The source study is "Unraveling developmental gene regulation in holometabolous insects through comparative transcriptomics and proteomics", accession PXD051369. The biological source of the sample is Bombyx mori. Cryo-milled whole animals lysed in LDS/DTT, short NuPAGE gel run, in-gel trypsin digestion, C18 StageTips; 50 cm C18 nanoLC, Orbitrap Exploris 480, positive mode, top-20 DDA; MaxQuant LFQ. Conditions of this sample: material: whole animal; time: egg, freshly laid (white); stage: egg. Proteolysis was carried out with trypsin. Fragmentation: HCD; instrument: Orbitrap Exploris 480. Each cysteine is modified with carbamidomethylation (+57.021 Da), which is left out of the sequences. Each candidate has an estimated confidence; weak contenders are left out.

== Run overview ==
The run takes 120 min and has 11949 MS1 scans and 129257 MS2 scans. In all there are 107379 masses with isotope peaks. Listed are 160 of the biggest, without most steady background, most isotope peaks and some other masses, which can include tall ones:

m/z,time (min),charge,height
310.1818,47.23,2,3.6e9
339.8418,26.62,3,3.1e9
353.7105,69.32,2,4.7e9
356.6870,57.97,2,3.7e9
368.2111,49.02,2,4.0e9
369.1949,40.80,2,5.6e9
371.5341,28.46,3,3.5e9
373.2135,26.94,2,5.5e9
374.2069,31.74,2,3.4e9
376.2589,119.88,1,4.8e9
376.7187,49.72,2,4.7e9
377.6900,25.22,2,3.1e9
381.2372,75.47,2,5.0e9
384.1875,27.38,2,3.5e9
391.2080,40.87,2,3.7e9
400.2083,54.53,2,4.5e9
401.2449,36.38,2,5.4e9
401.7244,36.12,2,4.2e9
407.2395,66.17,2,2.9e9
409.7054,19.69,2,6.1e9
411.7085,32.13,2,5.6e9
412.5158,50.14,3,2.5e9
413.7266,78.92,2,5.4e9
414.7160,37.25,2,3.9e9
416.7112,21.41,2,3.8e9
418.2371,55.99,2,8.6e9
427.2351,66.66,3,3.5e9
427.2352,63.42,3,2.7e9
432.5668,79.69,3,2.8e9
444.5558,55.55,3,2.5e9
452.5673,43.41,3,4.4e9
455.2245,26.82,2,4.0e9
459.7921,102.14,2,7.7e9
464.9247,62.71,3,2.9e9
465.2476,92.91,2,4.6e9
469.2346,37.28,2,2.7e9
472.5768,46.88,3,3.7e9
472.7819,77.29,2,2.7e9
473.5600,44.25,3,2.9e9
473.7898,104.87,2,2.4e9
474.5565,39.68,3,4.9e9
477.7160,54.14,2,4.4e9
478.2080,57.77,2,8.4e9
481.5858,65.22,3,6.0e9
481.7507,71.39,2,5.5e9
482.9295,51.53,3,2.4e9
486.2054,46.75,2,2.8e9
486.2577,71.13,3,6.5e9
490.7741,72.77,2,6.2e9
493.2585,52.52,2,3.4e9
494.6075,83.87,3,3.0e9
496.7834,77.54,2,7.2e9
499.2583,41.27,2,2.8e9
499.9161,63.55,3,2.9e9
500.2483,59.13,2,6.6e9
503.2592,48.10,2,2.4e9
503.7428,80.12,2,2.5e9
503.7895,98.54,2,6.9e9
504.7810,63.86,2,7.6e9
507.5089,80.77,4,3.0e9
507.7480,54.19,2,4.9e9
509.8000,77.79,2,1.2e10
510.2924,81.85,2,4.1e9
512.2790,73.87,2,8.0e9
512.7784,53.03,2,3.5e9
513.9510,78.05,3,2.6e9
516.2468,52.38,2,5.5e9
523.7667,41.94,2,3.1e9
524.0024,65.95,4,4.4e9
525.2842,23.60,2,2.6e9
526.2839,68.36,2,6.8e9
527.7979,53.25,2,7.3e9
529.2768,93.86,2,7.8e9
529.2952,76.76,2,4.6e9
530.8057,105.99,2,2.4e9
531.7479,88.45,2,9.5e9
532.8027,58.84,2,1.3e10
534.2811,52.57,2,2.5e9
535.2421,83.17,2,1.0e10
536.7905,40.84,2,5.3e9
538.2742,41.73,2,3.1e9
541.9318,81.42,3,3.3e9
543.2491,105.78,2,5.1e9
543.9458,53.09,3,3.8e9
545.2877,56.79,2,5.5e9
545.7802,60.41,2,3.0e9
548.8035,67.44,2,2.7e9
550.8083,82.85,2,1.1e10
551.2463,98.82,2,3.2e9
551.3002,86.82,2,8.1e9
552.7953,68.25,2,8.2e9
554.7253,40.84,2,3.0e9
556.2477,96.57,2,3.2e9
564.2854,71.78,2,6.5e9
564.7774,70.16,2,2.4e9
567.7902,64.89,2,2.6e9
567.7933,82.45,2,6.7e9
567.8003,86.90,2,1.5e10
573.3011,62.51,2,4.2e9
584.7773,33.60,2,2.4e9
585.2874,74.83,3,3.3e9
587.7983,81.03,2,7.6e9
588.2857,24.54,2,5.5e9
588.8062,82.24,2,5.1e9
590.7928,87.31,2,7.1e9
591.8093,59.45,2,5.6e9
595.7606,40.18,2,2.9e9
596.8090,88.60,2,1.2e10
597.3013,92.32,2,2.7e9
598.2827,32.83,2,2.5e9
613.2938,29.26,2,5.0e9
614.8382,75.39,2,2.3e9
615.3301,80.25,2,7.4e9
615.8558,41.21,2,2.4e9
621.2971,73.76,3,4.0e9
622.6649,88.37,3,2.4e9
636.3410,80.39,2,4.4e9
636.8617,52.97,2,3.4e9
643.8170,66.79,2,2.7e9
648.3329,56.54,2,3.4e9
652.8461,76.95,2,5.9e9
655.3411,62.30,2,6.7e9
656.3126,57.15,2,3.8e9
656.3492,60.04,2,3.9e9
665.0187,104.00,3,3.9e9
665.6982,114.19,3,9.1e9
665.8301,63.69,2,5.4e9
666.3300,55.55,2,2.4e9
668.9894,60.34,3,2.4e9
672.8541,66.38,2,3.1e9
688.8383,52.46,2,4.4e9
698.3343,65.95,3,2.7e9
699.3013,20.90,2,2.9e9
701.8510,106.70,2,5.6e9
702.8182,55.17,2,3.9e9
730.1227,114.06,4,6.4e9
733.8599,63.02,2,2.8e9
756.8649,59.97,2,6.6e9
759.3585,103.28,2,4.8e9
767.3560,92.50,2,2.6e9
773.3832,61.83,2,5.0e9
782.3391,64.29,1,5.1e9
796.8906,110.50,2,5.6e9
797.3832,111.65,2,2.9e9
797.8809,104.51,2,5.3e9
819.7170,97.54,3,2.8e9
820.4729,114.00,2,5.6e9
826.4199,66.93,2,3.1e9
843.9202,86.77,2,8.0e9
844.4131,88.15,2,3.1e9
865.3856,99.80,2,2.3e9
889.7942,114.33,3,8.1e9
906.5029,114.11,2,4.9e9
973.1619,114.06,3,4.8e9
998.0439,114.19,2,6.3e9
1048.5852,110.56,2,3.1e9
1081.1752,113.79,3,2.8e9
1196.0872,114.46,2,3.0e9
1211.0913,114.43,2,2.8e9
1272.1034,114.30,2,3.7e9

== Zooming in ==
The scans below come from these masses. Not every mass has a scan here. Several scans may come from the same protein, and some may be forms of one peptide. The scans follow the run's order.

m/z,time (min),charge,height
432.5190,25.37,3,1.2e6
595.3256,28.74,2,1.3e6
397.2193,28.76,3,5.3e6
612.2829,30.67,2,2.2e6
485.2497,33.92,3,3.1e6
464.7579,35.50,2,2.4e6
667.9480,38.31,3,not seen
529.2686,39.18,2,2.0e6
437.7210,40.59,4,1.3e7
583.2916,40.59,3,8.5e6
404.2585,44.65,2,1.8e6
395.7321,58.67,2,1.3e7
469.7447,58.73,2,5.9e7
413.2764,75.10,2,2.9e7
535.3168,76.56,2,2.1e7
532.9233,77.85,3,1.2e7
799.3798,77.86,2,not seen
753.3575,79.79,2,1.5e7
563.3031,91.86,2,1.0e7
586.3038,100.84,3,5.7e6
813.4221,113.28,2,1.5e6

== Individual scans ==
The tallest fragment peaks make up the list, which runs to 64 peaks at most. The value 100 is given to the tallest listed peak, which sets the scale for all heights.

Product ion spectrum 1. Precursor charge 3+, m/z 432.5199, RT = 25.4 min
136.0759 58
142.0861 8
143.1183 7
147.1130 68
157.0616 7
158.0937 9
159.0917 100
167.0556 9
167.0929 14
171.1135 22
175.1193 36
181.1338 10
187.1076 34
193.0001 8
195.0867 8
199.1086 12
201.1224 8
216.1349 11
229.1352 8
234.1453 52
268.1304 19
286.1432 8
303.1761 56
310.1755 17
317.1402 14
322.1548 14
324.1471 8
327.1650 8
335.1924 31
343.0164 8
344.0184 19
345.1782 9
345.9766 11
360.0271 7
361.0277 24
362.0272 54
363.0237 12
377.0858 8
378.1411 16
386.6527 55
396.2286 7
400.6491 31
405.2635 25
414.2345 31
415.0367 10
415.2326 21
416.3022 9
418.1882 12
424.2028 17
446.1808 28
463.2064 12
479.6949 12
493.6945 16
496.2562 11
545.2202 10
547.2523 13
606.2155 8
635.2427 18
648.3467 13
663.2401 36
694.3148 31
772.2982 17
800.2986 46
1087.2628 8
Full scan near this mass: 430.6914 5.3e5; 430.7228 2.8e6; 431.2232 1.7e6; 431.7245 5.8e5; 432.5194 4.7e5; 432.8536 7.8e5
Peptide call: RCECGHWYK, probability 99%
Protein: Cytochrome c oxidase polypeptide Vb (100134926, Q1HPX0)
Marked peaks: 159.09 -> imm(W), 147.11 -> y1, 136.08 -> imm(Y), 800.30 -> b6, 663.24 -> b5, 400.65 -> b6 2+, 446.18 -> b3, 635.24 -> a5, 310.18 -> y2, 772.30 -> a6, 493.69 -> b7 2+, 317.14 -> b2, 418.19 -> a3, 496.26 -> y3, 606.22 -> b4

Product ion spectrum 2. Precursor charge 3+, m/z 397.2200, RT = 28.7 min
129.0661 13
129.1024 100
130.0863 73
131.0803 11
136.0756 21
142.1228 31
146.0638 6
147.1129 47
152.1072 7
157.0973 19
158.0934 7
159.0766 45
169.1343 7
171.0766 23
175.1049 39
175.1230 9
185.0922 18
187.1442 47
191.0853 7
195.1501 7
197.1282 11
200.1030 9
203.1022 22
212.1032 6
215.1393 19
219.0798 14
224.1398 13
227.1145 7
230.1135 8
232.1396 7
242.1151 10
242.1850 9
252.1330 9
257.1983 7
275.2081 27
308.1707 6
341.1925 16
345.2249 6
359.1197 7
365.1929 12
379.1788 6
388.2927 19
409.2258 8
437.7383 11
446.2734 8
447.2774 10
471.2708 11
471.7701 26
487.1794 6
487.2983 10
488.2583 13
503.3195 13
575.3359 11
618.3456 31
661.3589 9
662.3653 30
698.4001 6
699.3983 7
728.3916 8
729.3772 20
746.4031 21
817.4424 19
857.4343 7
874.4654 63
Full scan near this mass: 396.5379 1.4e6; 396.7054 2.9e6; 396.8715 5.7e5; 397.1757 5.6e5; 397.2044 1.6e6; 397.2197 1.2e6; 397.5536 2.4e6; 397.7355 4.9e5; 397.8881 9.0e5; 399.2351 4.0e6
Peptide call: ITTGAQDDLKK, probability 99%
Protein: AAA+ ATPase domain-containing protein (101745802, A0A8R1WFB2)
Marked peaks: 129.10 -> y1-H2O, 130.09 -> y1-NH3, 874.47 -> y8, 147.11 -> y1, 187.14 -> a2, 159.08 -> internal TG, 618.35 -> y5, 275.21 -> y2, 203.10 -> internal TT, 746.40 -> y6, 729.38 -> y6-NH3, 388.29 -> y3, 817.44 -> y7, 215.14 -> b2, 185.09 -> internal TT-H2O, 129.07 -> internal GA, 488.26 -> y9 2+, 503.32 -> y4, 365.19 -> y6-NH3 2+, 437.74 -> y8 2+, 197.13 -> b2-H2O, 131.08 -> internal TG-CO, 200.10 -> internal AQ, 242.19 -> internal LK, 728.39 -> y6-H2O, 409.23 -> y7 2+, 230.11 -> internal TGA, 857.43 -> y8-NH3, 359.12 -> internal QDD, 257.20 -> y2-H2O, 212.10 -> internal TGA-H2O

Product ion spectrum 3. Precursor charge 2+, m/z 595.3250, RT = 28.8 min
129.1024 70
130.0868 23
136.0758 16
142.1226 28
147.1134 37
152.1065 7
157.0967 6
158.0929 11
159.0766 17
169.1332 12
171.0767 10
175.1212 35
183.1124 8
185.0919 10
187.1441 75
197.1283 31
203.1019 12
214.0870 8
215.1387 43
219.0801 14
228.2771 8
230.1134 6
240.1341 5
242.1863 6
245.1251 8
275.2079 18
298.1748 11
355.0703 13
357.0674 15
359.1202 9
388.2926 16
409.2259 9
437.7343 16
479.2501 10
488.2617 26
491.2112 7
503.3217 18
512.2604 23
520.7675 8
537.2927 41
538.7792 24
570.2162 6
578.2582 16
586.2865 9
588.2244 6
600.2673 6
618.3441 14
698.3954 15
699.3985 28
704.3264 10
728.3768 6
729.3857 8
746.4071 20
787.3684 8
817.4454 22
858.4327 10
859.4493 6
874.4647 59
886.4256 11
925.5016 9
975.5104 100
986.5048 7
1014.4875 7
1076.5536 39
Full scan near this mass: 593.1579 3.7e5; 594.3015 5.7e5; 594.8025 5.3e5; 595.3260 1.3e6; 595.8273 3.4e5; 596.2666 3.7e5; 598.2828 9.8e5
The same neutral mass as scan 2, in a different charge state and at about the same time. Recurring here: that scan's y4, y5, y6, y7, y7 2+, y8, y8 2+ and y9 2+.
Peptide call: ITTGAQDDLKK, probability 99%
Protein: AAA+ ATPase domain-containing protein (101745802, A0A8R1WFB2)
Marked peaks: 975.51 -> y9, 187.14 -> a2, 129.10 -> y1-H2O, 874.46 -> y8, 215.14 -> b2, 1076.55 -> y10, 147.11 -> y1, 197.13 -> b2-H2O, 488.26 -> y9 2+, 538.78 -> y10 2+, 130.09 -> y1-NH3, 817.45 -> y7, 746.41 -> y6, 275.21 -> y2, 503.32 -> y4, 159.08 -> internal TG, 437.73 -> y8 2+, 388.29 -> y3, 618.34 -> y5, 203.10 -> internal TT, 298.17 -> b3-H2O, 479.25 -> y9-H2O 2+, 185.09 -> internal TT-H2O, 409.23 -> y7 2+, 359.12 -> internal QDD, 729.39 -> y6-NH3, 230.11 -> internal TGA, 242.19 -> internal LK

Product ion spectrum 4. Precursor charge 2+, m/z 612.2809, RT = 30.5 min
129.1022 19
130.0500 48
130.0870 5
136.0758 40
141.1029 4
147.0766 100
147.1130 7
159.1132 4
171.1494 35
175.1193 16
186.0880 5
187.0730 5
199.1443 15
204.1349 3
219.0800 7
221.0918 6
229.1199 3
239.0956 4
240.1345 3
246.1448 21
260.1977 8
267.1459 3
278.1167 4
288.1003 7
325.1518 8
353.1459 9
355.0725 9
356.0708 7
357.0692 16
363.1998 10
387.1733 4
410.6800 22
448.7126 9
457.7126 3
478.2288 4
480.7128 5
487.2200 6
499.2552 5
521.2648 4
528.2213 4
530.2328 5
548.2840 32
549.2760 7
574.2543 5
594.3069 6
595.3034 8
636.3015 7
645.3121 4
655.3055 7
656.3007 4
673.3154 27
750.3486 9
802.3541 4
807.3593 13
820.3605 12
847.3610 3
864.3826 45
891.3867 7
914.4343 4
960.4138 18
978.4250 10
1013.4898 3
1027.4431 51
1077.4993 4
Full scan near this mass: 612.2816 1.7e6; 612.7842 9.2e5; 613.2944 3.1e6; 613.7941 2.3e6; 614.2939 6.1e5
Peptide call: KNEDSVM(ox)ASVQ, probability 99%
Protein: 26S proteasome non-ATPase regulatory subunit 2 (A0A8R1WNQ0)
Marked peaks: 147.08 -> y1, 130.05 -> y1-NH3, 673.32 -> b6, 410.68 -> b7 2+, 246.14 -> y2, 960.41 -> b9-H2O, 820.36 -> b7, 978.43 -> b9, 891.39 -> b8, 655.31 -> b6-H2O, 487.22 -> b4, 574.25 -> b5, 530.23 -> b10-H2O 2+, 480.71 -> b9-H2O 2+, 1077.50 -> b10, 802.35 -> b7-H2O, 656.30 -> b6-NH3, 229.12 -> y2-NH3, 1013.49 -> b10-CH4SO

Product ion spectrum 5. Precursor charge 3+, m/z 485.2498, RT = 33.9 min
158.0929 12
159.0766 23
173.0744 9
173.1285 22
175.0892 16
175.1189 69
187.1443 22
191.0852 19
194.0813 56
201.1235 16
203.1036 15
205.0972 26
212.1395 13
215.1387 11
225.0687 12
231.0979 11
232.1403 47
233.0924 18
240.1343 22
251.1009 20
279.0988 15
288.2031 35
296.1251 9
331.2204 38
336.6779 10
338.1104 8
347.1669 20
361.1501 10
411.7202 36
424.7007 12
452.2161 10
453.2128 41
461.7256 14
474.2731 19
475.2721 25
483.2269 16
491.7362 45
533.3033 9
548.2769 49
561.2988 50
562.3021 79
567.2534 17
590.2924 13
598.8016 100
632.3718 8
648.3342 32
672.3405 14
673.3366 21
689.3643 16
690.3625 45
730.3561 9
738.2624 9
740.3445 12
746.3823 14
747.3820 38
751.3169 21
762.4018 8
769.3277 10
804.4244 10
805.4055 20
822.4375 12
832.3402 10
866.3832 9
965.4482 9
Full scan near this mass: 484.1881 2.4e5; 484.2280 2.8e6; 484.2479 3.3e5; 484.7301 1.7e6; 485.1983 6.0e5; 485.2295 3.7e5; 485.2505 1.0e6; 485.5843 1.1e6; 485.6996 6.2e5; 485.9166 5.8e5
Peptide call: GTVTLCPAHADRR, probability 99%
Protein: 26S proteasome non-ATPase regulatory subunit 2 (A0A8R1WNQ0)
Marked peaks: 598.80 -> y10 2+, 175.12 -> y1, 548.28 -> y9 2+, 491.74 -> y8 2+, 331.22 -> y2, 411.72 -> y7 2+, 648.33 -> y11 2+, 159.08 -> b2, 240.13 -> b3-H2O, 805.41 -> y7-NH3, 483.23 -> y8-NH3 2+, 590.29 -> y10-NH3 2+, 158.09 -> y1-NH3, 822.44 -> y7, 804.42 -> y7-H2O

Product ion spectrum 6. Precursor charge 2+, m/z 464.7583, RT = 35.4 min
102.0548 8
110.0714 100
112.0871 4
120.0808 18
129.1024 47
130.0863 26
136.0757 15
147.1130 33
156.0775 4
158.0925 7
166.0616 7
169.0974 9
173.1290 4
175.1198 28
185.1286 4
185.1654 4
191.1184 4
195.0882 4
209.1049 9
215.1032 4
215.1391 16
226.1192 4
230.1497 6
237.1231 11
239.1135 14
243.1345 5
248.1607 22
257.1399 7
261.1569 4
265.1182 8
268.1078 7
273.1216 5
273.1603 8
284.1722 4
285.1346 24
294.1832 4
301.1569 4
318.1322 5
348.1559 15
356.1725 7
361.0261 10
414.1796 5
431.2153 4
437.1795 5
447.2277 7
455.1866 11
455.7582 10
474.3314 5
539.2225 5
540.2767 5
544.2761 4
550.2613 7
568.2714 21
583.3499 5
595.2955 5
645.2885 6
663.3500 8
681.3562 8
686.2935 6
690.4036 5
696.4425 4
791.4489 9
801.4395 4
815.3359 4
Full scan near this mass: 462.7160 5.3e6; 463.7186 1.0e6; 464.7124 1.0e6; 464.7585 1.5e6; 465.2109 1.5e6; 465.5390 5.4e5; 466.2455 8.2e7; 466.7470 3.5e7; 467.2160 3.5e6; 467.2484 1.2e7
Peptide call: HTTDLLTK, probability 99%
Protein: AAA+ ATPase domain-containing protein (101745802, A0A8R1WFB2)
Marked peaks: 110.07 -> imm(H), 129.10 -> y1-H2O, 147.11 -> y1, 130.09 -> y1-NH3, 248.16 -> y2, 568.27 -> b5, 215.14 -> internal LT, 239.11 -> b2, 455.19 -> b4, 455.76 -> precursor-H2O 2+, 791.45 -> y7, 681.36 -> b6, 663.35 -> b6-H2O, 550.26 -> b5-H2O, 230.15 -> y2-H2O, 690.40 -> y6, 318.13 -> internal TTD, 437.18 -> b4-H2O, 474.33 -> y4, 540.28 -> a5, 431.22 -> internal TTDL

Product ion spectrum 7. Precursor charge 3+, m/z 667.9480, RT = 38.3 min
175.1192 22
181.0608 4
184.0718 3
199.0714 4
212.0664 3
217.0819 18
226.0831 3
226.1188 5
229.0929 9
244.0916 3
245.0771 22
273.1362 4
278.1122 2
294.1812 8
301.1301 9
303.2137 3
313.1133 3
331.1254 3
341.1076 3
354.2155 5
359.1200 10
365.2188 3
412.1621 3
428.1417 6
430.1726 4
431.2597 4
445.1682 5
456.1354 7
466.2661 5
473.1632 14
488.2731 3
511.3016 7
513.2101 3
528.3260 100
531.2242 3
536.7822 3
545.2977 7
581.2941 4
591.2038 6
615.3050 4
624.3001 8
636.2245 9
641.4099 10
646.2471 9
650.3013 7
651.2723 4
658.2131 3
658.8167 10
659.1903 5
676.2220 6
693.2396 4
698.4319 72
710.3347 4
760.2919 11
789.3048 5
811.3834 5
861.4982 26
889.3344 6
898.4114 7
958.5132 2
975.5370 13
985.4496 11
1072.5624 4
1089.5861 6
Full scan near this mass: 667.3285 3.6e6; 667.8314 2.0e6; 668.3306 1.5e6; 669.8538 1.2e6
Peptide call: HYETDNEQSSTEDTAFK, probability 99%
Protein: 26S proteasome non-ATPase regulatory subunit 2 (A0A8R1WNQ0)
Marked peaks: 985.45 -> y9, 760.29 -> b6, 646.25 -> b5, 301.13 -> b2, 294.18 -> y2, 898.41 -> y8, 889.33 -> b7, 811.38 -> y7, 445.17 -> b7 2+, 466.27 -> y4, 710.33 -> y6, 430.17 -> b3, 273.14 -> a2, 581.29 -> y5, 531.22 -> b4, 365.22 -> y3, 513.21 -> b4-H2O, 412.16 -> b3-H2O

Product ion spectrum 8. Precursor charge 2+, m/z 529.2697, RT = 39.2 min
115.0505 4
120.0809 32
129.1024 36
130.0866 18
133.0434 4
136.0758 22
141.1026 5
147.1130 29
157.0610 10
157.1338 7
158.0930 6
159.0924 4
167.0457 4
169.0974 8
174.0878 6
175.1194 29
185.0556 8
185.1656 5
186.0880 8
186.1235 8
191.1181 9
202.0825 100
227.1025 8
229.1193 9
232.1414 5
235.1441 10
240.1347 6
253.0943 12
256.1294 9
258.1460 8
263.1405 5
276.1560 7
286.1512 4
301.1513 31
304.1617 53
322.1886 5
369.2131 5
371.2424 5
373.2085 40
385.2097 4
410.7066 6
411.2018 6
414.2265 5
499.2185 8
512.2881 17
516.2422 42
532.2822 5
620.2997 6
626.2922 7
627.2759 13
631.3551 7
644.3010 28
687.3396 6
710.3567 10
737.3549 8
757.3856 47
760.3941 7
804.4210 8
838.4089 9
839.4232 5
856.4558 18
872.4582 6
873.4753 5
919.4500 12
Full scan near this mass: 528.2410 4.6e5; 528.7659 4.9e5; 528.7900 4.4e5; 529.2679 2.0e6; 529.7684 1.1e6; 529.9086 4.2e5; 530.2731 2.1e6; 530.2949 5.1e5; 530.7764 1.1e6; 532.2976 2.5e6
Peptide call: SNVLQPDER, probability 99%
Protein: AAA+ ATPase domain-containing protein (101745802, A0A8R1WFB2)
Marked peaks: 202.08 -> b2, 304.16 -> y2, 757.39 -> y6, 516.24 -> y4, 301.15 -> b3, 175.12 -> y1, 644.30 -> y5, 856.46 -> y7, 627.28 -> y5-NH3, 737.35 -> b7-NH3, 499.22 -> y4-NH3, 185.06 -> b2-NH3, 626.29 -> y5-H2O, 158.09 -> y1-NH3, 174.09 -> a2, 839.42 -> y7-NH3, 286.15 -> y2-H2O

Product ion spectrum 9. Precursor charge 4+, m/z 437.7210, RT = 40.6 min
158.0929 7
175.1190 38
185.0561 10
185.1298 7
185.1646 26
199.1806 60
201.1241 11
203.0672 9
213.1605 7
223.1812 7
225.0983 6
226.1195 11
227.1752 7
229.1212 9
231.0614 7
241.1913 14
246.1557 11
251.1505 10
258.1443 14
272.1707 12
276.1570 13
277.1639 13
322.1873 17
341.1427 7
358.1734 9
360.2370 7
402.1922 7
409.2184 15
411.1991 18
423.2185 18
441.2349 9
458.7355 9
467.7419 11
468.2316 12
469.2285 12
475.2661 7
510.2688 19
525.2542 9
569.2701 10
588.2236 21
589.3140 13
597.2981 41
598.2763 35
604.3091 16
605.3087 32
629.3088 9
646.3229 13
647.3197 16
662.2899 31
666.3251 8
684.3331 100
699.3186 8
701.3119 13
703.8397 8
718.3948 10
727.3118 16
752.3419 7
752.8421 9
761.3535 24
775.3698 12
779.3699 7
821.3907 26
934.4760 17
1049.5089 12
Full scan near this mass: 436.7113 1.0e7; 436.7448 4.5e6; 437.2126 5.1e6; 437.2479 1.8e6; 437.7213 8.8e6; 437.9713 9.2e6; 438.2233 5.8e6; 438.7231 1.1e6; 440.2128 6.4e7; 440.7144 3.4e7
Peptide call: LIDDNKDLHSSTYAR, probability 99%
Protein: 26S proteasome non-ATPase regulatory subunit 2 (A0A8R1WNQ0)
Marked peaks: 684.33 -> y6, 199.18 -> a2, 597.30 -> y5, 175.12 -> y1, 821.39 -> y7, 761.35 -> y13 2+, 510.27 -> y4, 411.20 -> y7 2+, 934.48 -> y8, 409.22 -> y3, 646.32 -> y11 2+, 1049.51 -> y9, 467.74 -> y8 2+, 246.16 -> y2, 251.15 -> internal LH, 458.74 -> y8-H2O 2+, 525.25 -> y9 2+, 203.07 -> internal DD-CO, 752.84 -> y13-NH3 2+, 358.17 -> internal DNK, 703.84 -> y12 2+, 666.33 -> y6-H2O, 231.06 -> internal DD, 402.19 -> y7-H2O 2+, 227.18 -> b2, 752.34 -> y13-H2O 2+, 158.09 -> y1-NH3, 225.10 -> internal HS

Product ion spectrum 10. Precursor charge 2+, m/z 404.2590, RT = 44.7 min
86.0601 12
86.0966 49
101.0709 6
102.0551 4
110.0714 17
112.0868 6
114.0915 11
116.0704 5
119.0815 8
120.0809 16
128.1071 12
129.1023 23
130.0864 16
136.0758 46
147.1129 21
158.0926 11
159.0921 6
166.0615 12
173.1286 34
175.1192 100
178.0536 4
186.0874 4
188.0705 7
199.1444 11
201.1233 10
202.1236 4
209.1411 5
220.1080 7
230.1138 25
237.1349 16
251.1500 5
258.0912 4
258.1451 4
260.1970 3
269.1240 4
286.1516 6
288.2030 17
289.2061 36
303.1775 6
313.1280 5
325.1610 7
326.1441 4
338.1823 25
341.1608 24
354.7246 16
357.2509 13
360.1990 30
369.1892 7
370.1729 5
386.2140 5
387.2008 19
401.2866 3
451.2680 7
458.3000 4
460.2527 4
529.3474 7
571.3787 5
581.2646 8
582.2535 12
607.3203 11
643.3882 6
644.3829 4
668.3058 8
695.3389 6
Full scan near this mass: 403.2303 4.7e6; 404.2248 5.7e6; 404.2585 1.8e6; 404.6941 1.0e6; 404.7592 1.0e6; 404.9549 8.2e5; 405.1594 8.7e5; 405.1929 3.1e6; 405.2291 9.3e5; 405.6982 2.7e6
Peptide call: VHLTPLK, probability 99%
Protein: AAA+ ATPase domain-containing protein (101745802, A0A8R1WFB2)
Marked peaks: 86.10 -> imm(L/I), 129.10 -> y1-H2O, 147.11 -> y1, 110.07 -> imm(H), 130.09 -> y1-NH3, 354.72 -> y6 2+, 237.13 -> b2, 357.25 -> y3, 451.27 -> b4, 643.39 -> b6-H2O, 571.38 -> y5, 209.14 -> a2, 458.30 -> y4, 260.20 -> y2

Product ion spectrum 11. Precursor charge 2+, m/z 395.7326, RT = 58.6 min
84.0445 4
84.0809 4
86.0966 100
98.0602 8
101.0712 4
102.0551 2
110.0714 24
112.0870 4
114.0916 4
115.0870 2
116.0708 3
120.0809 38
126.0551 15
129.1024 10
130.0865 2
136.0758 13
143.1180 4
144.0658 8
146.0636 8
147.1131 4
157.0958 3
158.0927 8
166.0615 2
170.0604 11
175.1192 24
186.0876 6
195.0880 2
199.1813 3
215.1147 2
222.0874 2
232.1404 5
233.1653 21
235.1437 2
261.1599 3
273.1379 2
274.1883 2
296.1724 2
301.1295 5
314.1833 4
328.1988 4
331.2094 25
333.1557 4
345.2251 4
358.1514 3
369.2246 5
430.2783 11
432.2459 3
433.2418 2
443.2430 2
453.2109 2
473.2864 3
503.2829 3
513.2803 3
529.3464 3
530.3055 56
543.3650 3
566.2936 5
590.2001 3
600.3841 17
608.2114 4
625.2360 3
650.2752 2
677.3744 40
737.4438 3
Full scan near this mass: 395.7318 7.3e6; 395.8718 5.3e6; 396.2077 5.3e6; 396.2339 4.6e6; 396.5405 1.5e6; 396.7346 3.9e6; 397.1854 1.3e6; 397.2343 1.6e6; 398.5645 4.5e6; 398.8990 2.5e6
Peptide call: IFGQLGR, probability 99%
Protein: 26S proteasome non-ATPase regulatory subunit 2 (A0A8R1WNQ0)
Marked peaks: 86.10 -> imm(L/I), 530.31 -> y5, 677.37 -> y6, 120.08 -> imm(F), 175.12 -> y1, 233.17 -> a2, 158.09 -> y1-NH3, 186.09 -> internal GQ, 232.14 -> y2, 345.23 -> y3, 84.04 -> imm(Q-NH3), 112.09 -> imm(R-NH3), 328.20 -> y3-NH3, 101.07 -> imm(Q), 333.16 -> internal FGQ, 261.16 -> b2, 513.28 -> y5-NH3, 473.29 -> y4, 215.11 -> y2-NH3

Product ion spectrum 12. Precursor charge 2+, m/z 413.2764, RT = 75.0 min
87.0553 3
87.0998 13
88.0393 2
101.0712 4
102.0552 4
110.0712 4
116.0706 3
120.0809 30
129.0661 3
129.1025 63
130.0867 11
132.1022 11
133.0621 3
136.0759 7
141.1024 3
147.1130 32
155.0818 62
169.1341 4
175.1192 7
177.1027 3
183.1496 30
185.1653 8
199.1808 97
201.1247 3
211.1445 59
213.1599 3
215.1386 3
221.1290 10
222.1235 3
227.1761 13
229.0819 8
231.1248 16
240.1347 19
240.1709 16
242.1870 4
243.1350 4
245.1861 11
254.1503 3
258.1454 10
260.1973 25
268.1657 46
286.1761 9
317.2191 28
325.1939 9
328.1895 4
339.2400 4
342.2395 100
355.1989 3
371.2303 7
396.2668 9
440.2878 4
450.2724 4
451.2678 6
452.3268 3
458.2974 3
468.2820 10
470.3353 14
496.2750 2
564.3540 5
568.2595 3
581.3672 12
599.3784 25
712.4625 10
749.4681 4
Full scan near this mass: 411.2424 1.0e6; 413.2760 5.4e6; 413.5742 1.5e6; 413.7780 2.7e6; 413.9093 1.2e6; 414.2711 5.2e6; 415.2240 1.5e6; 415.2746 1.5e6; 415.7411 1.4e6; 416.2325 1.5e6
Peptide call: LIEKPLL, probability 99%
Protein: Cytochrome c oxidase polypeptide Vb (100134926, Q1HPX0)
Marked peaks: 342.24 -> y3, 199.18 -> a2, 599.38 -> y5, 470.34 -> y4, 227.18 -> b2, 581.37 -> b5, 132.10 -> y1, 245.19 -> y2, 468.28 -> internal IEKP, 712.46 -> y6, 371.23 -> internal IEK, 339.24 -> internal KPL, 102.06 -> imm(E), 355.20 -> internal EKP, 452.33 -> y4-H2O

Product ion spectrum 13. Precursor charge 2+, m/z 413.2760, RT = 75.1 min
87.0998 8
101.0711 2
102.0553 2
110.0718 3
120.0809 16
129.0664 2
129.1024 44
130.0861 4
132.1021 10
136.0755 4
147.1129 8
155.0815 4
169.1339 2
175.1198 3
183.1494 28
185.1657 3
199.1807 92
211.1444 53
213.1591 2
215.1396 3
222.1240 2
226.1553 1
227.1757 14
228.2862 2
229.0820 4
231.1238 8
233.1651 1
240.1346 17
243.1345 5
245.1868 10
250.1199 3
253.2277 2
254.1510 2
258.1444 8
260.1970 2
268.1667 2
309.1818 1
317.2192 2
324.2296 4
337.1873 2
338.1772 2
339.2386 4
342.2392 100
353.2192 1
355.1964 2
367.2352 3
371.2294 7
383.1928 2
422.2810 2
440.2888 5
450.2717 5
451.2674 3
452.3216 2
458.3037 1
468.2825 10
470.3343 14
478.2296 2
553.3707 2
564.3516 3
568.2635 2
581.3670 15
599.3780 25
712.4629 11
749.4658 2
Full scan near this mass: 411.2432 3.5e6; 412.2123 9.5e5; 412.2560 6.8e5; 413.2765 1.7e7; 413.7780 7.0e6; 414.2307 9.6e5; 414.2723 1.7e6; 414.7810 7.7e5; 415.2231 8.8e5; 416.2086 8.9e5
The same precursor as scan 12 and at about the same time. The peaks in common include that scan's b2, b5, y1, y2, y3, y4, y5 and y6.
Peptide call: LIEKPLL, probability 99%
Protein: Cytochrome c oxidase polypeptide Vb (100134926, Q1HPX0)
Marked peaks: 342.24 -> y3, 199.18 -> a2, 211.14 -> internal PL, 183.15 -> internal PL-CO, 599.38 -> y5, 240.13 -> internal EK-H2O, 581.37 -> b5, 470.33 -> y4, 227.18 -> b2, 712.46 -> y6, 132.10 -> y1, 468.28 -> internal IEKP, 245.19 -> y2, 258.14 -> internal EK, 371.23 -> internal IEK, 243.13 -> internal IE, 339.24 -> internal KPL, 324.23 -> y3-H2O, 215.14 -> internal IE-CO, 553.37 -> a5, 355.20 -> internal EKP, 102.06 -> imm(E), 452.32 -> y4-H2O, 337.19 -> internal EKP-H2O, 226.16 -> internal KP, 353.22 -> internal IEK-H2O

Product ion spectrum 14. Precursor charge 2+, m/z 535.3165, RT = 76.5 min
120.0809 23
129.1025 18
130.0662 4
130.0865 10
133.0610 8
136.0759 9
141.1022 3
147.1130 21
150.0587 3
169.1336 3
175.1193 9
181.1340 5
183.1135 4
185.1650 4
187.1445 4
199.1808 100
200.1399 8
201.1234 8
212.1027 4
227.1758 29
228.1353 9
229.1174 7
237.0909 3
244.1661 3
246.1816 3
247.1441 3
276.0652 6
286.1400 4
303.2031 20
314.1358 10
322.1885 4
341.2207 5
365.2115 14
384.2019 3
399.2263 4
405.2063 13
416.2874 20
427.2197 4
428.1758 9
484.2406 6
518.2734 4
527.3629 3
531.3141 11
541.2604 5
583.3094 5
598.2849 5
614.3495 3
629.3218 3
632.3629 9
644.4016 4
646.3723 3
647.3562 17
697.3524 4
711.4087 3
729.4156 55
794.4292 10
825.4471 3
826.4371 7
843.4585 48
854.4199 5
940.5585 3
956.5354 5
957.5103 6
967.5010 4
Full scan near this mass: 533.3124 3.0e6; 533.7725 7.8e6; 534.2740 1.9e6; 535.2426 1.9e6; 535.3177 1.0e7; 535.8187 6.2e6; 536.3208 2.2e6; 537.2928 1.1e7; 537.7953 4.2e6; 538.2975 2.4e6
Peptide call: LINPTDIGVK, probability 99%
Protein: AAA+ ATPase domain-containing protein (101745802, A0A8R1WFB2)
Marked peaks: 199.18 -> a2, 729.42 -> y7, 843.46 -> y8, 227.18 -> b2, 147.11 -> y1, 303.20 -> y3, 416.29 -> y4, 129.10 -> y1-H2O, 365.21 -> y7 2+, 531.31 -> y5, 314.14 -> internal PTD, 130.09 -> y1-NH3, 428.18 -> internal NPTD, 632.36 -> y6, 228.14 -> internal IN, 201.12 -> internal DI-CO, 200.14 -> internal IN-CO, 826.44 -> y8-NH3, 229.12 -> internal DI, 484.24 -> internal PTDIG, 341.22 -> b3, 956.54 -> y9, 583.31 -> internal PTDIGV, 212.10 -> internal NP, 427.22 -> internal PTDI, 286.14 -> internal DIG, 246.18 -> y2, 825.45 -> y8-H2O, 614.35 -> y6-H2O, 711.41 -> y7-H2O

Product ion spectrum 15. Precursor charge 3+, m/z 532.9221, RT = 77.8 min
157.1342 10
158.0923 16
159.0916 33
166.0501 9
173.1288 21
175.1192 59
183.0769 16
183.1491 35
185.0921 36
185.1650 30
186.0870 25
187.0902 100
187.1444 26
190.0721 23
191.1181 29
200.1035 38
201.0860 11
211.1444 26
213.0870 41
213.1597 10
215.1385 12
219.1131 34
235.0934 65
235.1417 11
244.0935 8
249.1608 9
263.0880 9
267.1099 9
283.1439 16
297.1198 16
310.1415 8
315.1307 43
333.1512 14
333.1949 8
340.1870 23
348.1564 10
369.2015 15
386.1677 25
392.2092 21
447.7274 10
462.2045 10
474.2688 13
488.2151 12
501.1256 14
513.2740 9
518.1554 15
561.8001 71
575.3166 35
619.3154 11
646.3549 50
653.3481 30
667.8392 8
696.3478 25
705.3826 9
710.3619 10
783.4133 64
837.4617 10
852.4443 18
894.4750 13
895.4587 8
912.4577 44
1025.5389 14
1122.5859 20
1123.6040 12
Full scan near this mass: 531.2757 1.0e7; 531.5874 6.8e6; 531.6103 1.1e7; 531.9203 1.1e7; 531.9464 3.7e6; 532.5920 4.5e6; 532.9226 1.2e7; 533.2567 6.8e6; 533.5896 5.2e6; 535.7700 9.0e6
Peptide call: MMPDPLEHATGLER, probability 99%
Protein: Cytochrome c oxidase polypeptide Vb (100134926, Q1HPX0)
Marked peaks: 561.80 -> y10 2+, 235.09 -> a2, 783.41 -> y7, 175.12 -> y1, 646.35 -> y6, 912.46 -> y8, 575.32 -> y5, 340.19 -> internal PLE, 392.21 -> y7 2+, 1122.59 -> y10, 158.09 -> y1-NH3, 1025.54 -> y9, 474.27 -> y4, 619.32 -> y11 2+, 447.73 -> y8-H2O 2+, 513.27 -> y9 2+, 263.09 -> b2, 310.14 -> internal PDP, 667.84 -> y12 2+

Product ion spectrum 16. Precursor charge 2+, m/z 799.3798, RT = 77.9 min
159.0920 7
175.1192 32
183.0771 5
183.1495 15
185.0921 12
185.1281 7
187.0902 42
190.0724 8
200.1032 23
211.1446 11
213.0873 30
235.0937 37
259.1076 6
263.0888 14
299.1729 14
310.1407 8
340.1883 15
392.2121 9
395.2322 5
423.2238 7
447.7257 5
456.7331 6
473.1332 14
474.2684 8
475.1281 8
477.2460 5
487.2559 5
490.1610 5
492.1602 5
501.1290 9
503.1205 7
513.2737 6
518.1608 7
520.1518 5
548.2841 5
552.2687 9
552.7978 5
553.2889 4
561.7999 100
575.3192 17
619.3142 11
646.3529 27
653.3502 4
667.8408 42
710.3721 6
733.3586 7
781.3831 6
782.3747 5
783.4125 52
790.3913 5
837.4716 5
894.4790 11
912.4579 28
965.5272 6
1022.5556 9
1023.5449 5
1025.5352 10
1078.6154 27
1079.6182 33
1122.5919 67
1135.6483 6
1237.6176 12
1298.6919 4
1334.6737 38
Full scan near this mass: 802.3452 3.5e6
Peptide call: MMPDPLEHATGLER at M+1, probability 99%
Protein: Cytochrome c oxidase polypeptide Vb (100134926, Q1HPX0)
Marked peaks: 561.80 -> y10 2+, 1122.59 -> y10, 783.41 -> y7, 667.84 -> y12 2+, 1334.67 -> y12, 235.09 -> a2, 175.12 -> y1, 213.09 -> internal PD, 912.46 -> y8, 646.35 -> y6, 575.32 -> y5, 183.15 -> internal PL-CO, 340.19 -> internal PLE, 263.09 -> b2, 1237.62 -> y11, 185.09 -> internal PD-CO, 619.31 -> y11 2+, 211.14 -> internal PL, 1025.54 -> y9, 392.21 -> y7 2+, 552.27 -> internal PDPLE, 474.27 -> y4, 310.14 -> internal PDP, 733.36 -> y13 2+, 423.22 -> internal PDPL, 513.27 -> y9 2+, 456.73 -> y8 2+, 548.28 -> internal PLEHA, 477.25 -> internal PLEH, 552.80 -> y10-H2O 2+, 447.73 -> y8-H2O 2+, 553.29 -> y10-NH3 2+

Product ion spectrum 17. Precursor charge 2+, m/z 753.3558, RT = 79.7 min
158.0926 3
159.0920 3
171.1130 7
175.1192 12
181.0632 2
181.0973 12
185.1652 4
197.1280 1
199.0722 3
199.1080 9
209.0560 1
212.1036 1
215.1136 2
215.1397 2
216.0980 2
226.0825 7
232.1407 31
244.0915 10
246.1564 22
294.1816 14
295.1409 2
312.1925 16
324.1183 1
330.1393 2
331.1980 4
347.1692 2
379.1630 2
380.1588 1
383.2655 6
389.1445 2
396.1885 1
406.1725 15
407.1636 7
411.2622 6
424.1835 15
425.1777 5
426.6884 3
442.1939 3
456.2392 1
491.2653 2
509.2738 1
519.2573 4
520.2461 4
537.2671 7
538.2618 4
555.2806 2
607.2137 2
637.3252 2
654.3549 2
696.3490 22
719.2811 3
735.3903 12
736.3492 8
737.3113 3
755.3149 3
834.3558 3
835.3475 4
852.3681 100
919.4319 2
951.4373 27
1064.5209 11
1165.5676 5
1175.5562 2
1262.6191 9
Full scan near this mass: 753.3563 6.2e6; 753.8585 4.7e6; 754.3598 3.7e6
Peptide call: ENPTLVPSCFDAR, probability 99%
Protein: Cytochrome c oxidase polypeptide Vb (100134926, Q1HPX0)
Marked peaks: 852.37 -> y7, 951.44 -> y8, 246.16 -> y2, 312.19 -> internal PTL, 424.18 -> b4-H2O, 294.18 -> internal PTL-H2O, 181.10 -> internal PT-H2O, 175.12 -> y1, 1064.52 -> y9, 244.09 -> b2, 199.11 -> internal PT, 1262.62 -> y11, 171.11 -> internal PT-CO, 537.27 -> b5-H2O, 226.08 -> b2-H2O, 411.26 -> internal PTLV, 1165.57 -> y10, 835.35 -> y7-NH3, 442.19 -> b4, 755.31 -> y6, 158.09 -> y1-NH3, 834.36 -> y7-H2O, 426.69 -> y7 2+, 737.31 -> y6-H2O, 555.28 -> b5, 216.10 -> a2, 637.33 -> b6-NH3, 215.14 -> internal TL, 197.13 -> internal VP, 212.10 -> internal NP, 324.12 -> b3-NH3

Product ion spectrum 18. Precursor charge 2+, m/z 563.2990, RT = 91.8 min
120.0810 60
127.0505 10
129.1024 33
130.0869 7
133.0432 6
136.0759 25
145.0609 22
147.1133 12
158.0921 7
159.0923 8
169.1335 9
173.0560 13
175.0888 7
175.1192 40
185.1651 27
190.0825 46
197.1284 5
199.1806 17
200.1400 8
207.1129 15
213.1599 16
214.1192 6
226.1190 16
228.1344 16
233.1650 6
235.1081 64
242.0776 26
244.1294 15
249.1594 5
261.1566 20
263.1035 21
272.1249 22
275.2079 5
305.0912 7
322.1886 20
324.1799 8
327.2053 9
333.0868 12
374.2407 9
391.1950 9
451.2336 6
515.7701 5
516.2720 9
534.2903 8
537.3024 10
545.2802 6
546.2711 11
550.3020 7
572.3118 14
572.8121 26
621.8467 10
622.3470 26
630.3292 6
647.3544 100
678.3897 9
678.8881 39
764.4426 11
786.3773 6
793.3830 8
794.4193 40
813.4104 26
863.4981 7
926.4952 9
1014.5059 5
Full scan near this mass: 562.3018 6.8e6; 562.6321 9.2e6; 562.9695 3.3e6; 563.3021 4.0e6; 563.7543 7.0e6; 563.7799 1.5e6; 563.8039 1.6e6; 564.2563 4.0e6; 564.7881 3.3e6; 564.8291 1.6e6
Peptide call: DFVNLYLNK, probability 99%
Protein: AAA+ ATPase domain-containing protein (101745802, A0A8R1WFB2)
Marked peaks: 235.11 -> a2, 120.08 -> imm(F), 129.10 -> y1-H2O, 136.08 -> imm(Y), 263.10 -> b2, 261.16 -> y2, 244.13 -> y2-NH3, 147.11 -> y1, 537.30 -> y4, 374.24 -> y3, 327.21 -> internal VNL, 863.50 -> y7, 130.09 -> y1-NH3

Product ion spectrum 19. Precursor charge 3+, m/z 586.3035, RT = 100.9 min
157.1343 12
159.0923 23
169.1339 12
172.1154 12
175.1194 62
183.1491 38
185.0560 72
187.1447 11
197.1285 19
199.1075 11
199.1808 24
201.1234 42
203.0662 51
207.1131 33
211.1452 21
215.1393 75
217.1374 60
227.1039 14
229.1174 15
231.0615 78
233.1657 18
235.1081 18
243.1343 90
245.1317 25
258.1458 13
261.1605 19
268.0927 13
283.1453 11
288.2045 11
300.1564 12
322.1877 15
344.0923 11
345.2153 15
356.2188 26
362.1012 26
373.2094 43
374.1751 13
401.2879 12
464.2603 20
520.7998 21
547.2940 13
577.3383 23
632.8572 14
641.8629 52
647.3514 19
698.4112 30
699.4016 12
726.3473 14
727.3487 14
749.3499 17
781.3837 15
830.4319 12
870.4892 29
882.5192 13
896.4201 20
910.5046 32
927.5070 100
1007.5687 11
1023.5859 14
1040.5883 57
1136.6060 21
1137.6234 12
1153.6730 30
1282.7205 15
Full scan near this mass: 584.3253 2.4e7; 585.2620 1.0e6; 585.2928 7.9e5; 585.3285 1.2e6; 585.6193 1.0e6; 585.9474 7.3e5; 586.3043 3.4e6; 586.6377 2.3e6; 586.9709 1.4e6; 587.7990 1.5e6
Peptide call: DDMIELLGPRPFPEK, probability 99%
Protein: AAA+ ATPase domain-containing protein (101745802, A0A8R1WFB2)
Marked peaks: 927.51 -> y8, 231.06 -> b2, 1040.59 -> y9, 641.86 -> y11 2+, 203.07 -> a2, 373.21 -> y3, 698.41 -> y12 2+, 1153.67 -> y10, 870.49 -> y7, 356.22 -> internal IEL, 362.10 -> b3, 577.34 -> y10 2+, 520.80 -> y9 2+, 464.26 -> y8 2+, 1282.72 -> y11, 632.86 -> y11-H2O 2+, 374.18 -> internal MIE, 258.15 -> y2-H2O, 344.09 -> b3-H2O

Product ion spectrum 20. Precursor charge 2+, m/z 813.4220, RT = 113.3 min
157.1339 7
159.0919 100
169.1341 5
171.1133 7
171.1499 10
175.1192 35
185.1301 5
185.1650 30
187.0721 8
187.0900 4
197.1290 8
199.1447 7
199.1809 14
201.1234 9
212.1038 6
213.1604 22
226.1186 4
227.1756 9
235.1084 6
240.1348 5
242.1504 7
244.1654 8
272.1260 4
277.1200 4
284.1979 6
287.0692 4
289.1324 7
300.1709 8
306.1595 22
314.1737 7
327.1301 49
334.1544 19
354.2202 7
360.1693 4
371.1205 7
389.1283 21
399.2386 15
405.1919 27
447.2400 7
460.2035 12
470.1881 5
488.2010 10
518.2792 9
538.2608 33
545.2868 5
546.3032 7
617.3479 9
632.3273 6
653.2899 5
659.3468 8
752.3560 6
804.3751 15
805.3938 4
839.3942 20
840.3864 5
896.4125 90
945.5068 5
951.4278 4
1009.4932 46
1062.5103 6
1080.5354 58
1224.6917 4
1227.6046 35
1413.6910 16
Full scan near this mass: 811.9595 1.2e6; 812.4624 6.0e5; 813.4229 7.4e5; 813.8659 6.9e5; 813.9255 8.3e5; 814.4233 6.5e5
Peptide call: VIWFAIGSVDSFER, probability 99%
Protein: AAA+ ATPase domain-containing protein (101745802, A0A8R1WFB2)
Marked peaks: 159.09 -> imm(W), 896.41 -> y8, 1080.54 -> y10, 1009.49 -> y9, 175.12 -> y1, 1227.60 -> y11, 538.26 -> y4, 185.17 -> a2, 405.19 -> internal WFA, 306.16 -> internal WF-CO, 213.16 -> b2, 839.39 -> y7, 334.15 -> internal WF, 1413.69 -> y12, 399.24 -> b3, 617.35 -> b5, 518.28 -> internal IWFA, 300.17 -> internal IW, 546.30 -> b4, 171.11 -> internal IG, 447.24 -> internal IWF, 242.15 -> internal AIG, 157.13 -> internal AI-CO, 1062.51 -> y10-H2O, 235.11 -> internal SF, 752.36 -> y6, 653.29 -> y5, 185.13 -> internal AI, 277.12 -> internal FE

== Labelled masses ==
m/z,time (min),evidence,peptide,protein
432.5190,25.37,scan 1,RCECGHWYK,Cytochrome c oxidase polypeptide Vb (Q1HPX0)
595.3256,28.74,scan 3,ITTGAQDDLKK,AAA+ ATPase domain-containing protein (A0A8R1WFB2)
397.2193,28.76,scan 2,ITTGAQDDLKK,AAA+ ATPase domain-containing protein (A0A8R1WFB2)
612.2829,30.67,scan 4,KNEDSVM(ox)ASVQ,26S proteasome non-ATPase regulatory subunit 2 (A0A8R1WNQ0)
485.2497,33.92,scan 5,GTVTLCPAHADRR,26S proteasome non-ATPase regulatory subunit 2 (A0A8R1WNQ0)
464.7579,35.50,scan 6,HTTDLLTK,AAA+ ATPase domain-containing protein (A0A8R1WFB2)
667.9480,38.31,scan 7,HYETDNEQSSTEDTAFK,26S proteasome non-ATPase regulatory subunit 2 (A0A8R1WNQ0)
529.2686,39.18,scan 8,SNVLQPDER,AAA+ ATPase domain-containing protein (A0A8R1WFB2)
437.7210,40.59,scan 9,LIDDNKDLHSSTYAR,26S proteasome non-ATPase regulatory subunit 2 (A0A8R1WNQ0)
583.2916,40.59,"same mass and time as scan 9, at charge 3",LIDDNKDLHSSTYAR,26S proteasome non-ATPase regulatory subunit 2 (A0A8R1WNQ0)
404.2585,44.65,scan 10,VHLTPLK,AAA+ ATPase domain-containing protein (A0A8R1WFB2)
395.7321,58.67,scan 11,IFGQLGR,26S proteasome non-ATPase regulatory subunit 2 (A0A8R1WNQ0)
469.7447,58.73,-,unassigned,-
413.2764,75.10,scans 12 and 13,LIEKPLL,Cytochrome c oxidase polypeptide Vb (Q1HPX0)
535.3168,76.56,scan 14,LINPTDIGVK,AAA+ ATPase domain-containing protein (A0A8R1WFB2)
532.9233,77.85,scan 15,MMPDPLEHATGLER,Cytochrome c oxidase polypeptide Vb (Q1HPX0)
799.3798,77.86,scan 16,MMPDPLEHATGLER at M+1,Cytochrome c oxidase polypeptide Vb (Q1HPX0)
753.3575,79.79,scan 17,ENPTLVPSCFDAR,Cytochrome c oxidase polypeptide Vb (Q1HPX0)
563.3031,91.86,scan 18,DFVNLYLNK,AAA+ ATPase domain-containing protein (A0A8R1WFB2)
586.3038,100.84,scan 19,DDMIELLGPRPFPEK,AAA+ ATPase domain-containing protein (A0A8R1WFB2)
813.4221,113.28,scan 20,VIWFAIGSVDSFER,AAA+ ATPase domain-containing protein (A0A8R1WFB2)

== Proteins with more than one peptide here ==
- Scans 1, 12, 13, 15, 16 and 17: 4 peptides of Cytochrome c oxidase polypeptide Vb (100134926, Q1HPX0). These scans cover residues 30-43, 70-82 and 107-122 of its 122 residues.
- Scans 2, 3, 6, 8, 10, 14, 18, 19 and 20: 8 peptides of AAA+ ATPase domain-containing protein (101745802, A0A8R1WFB2). These scans cover residues 147-155, 182-195, 270-279, 462-468, 531-539, 613-623, 682-689 and 710-724 of its 773 residues.
- Scans 4, 5, 7, 9 and 11: 5 peptides of 26S proteasome non-ATPase regulatory subunit 2 (A0A8R1WNQ0). These scans cover residues 523-537, 600-616, 689-695, 789-801 and 917-927 of its 927 residues.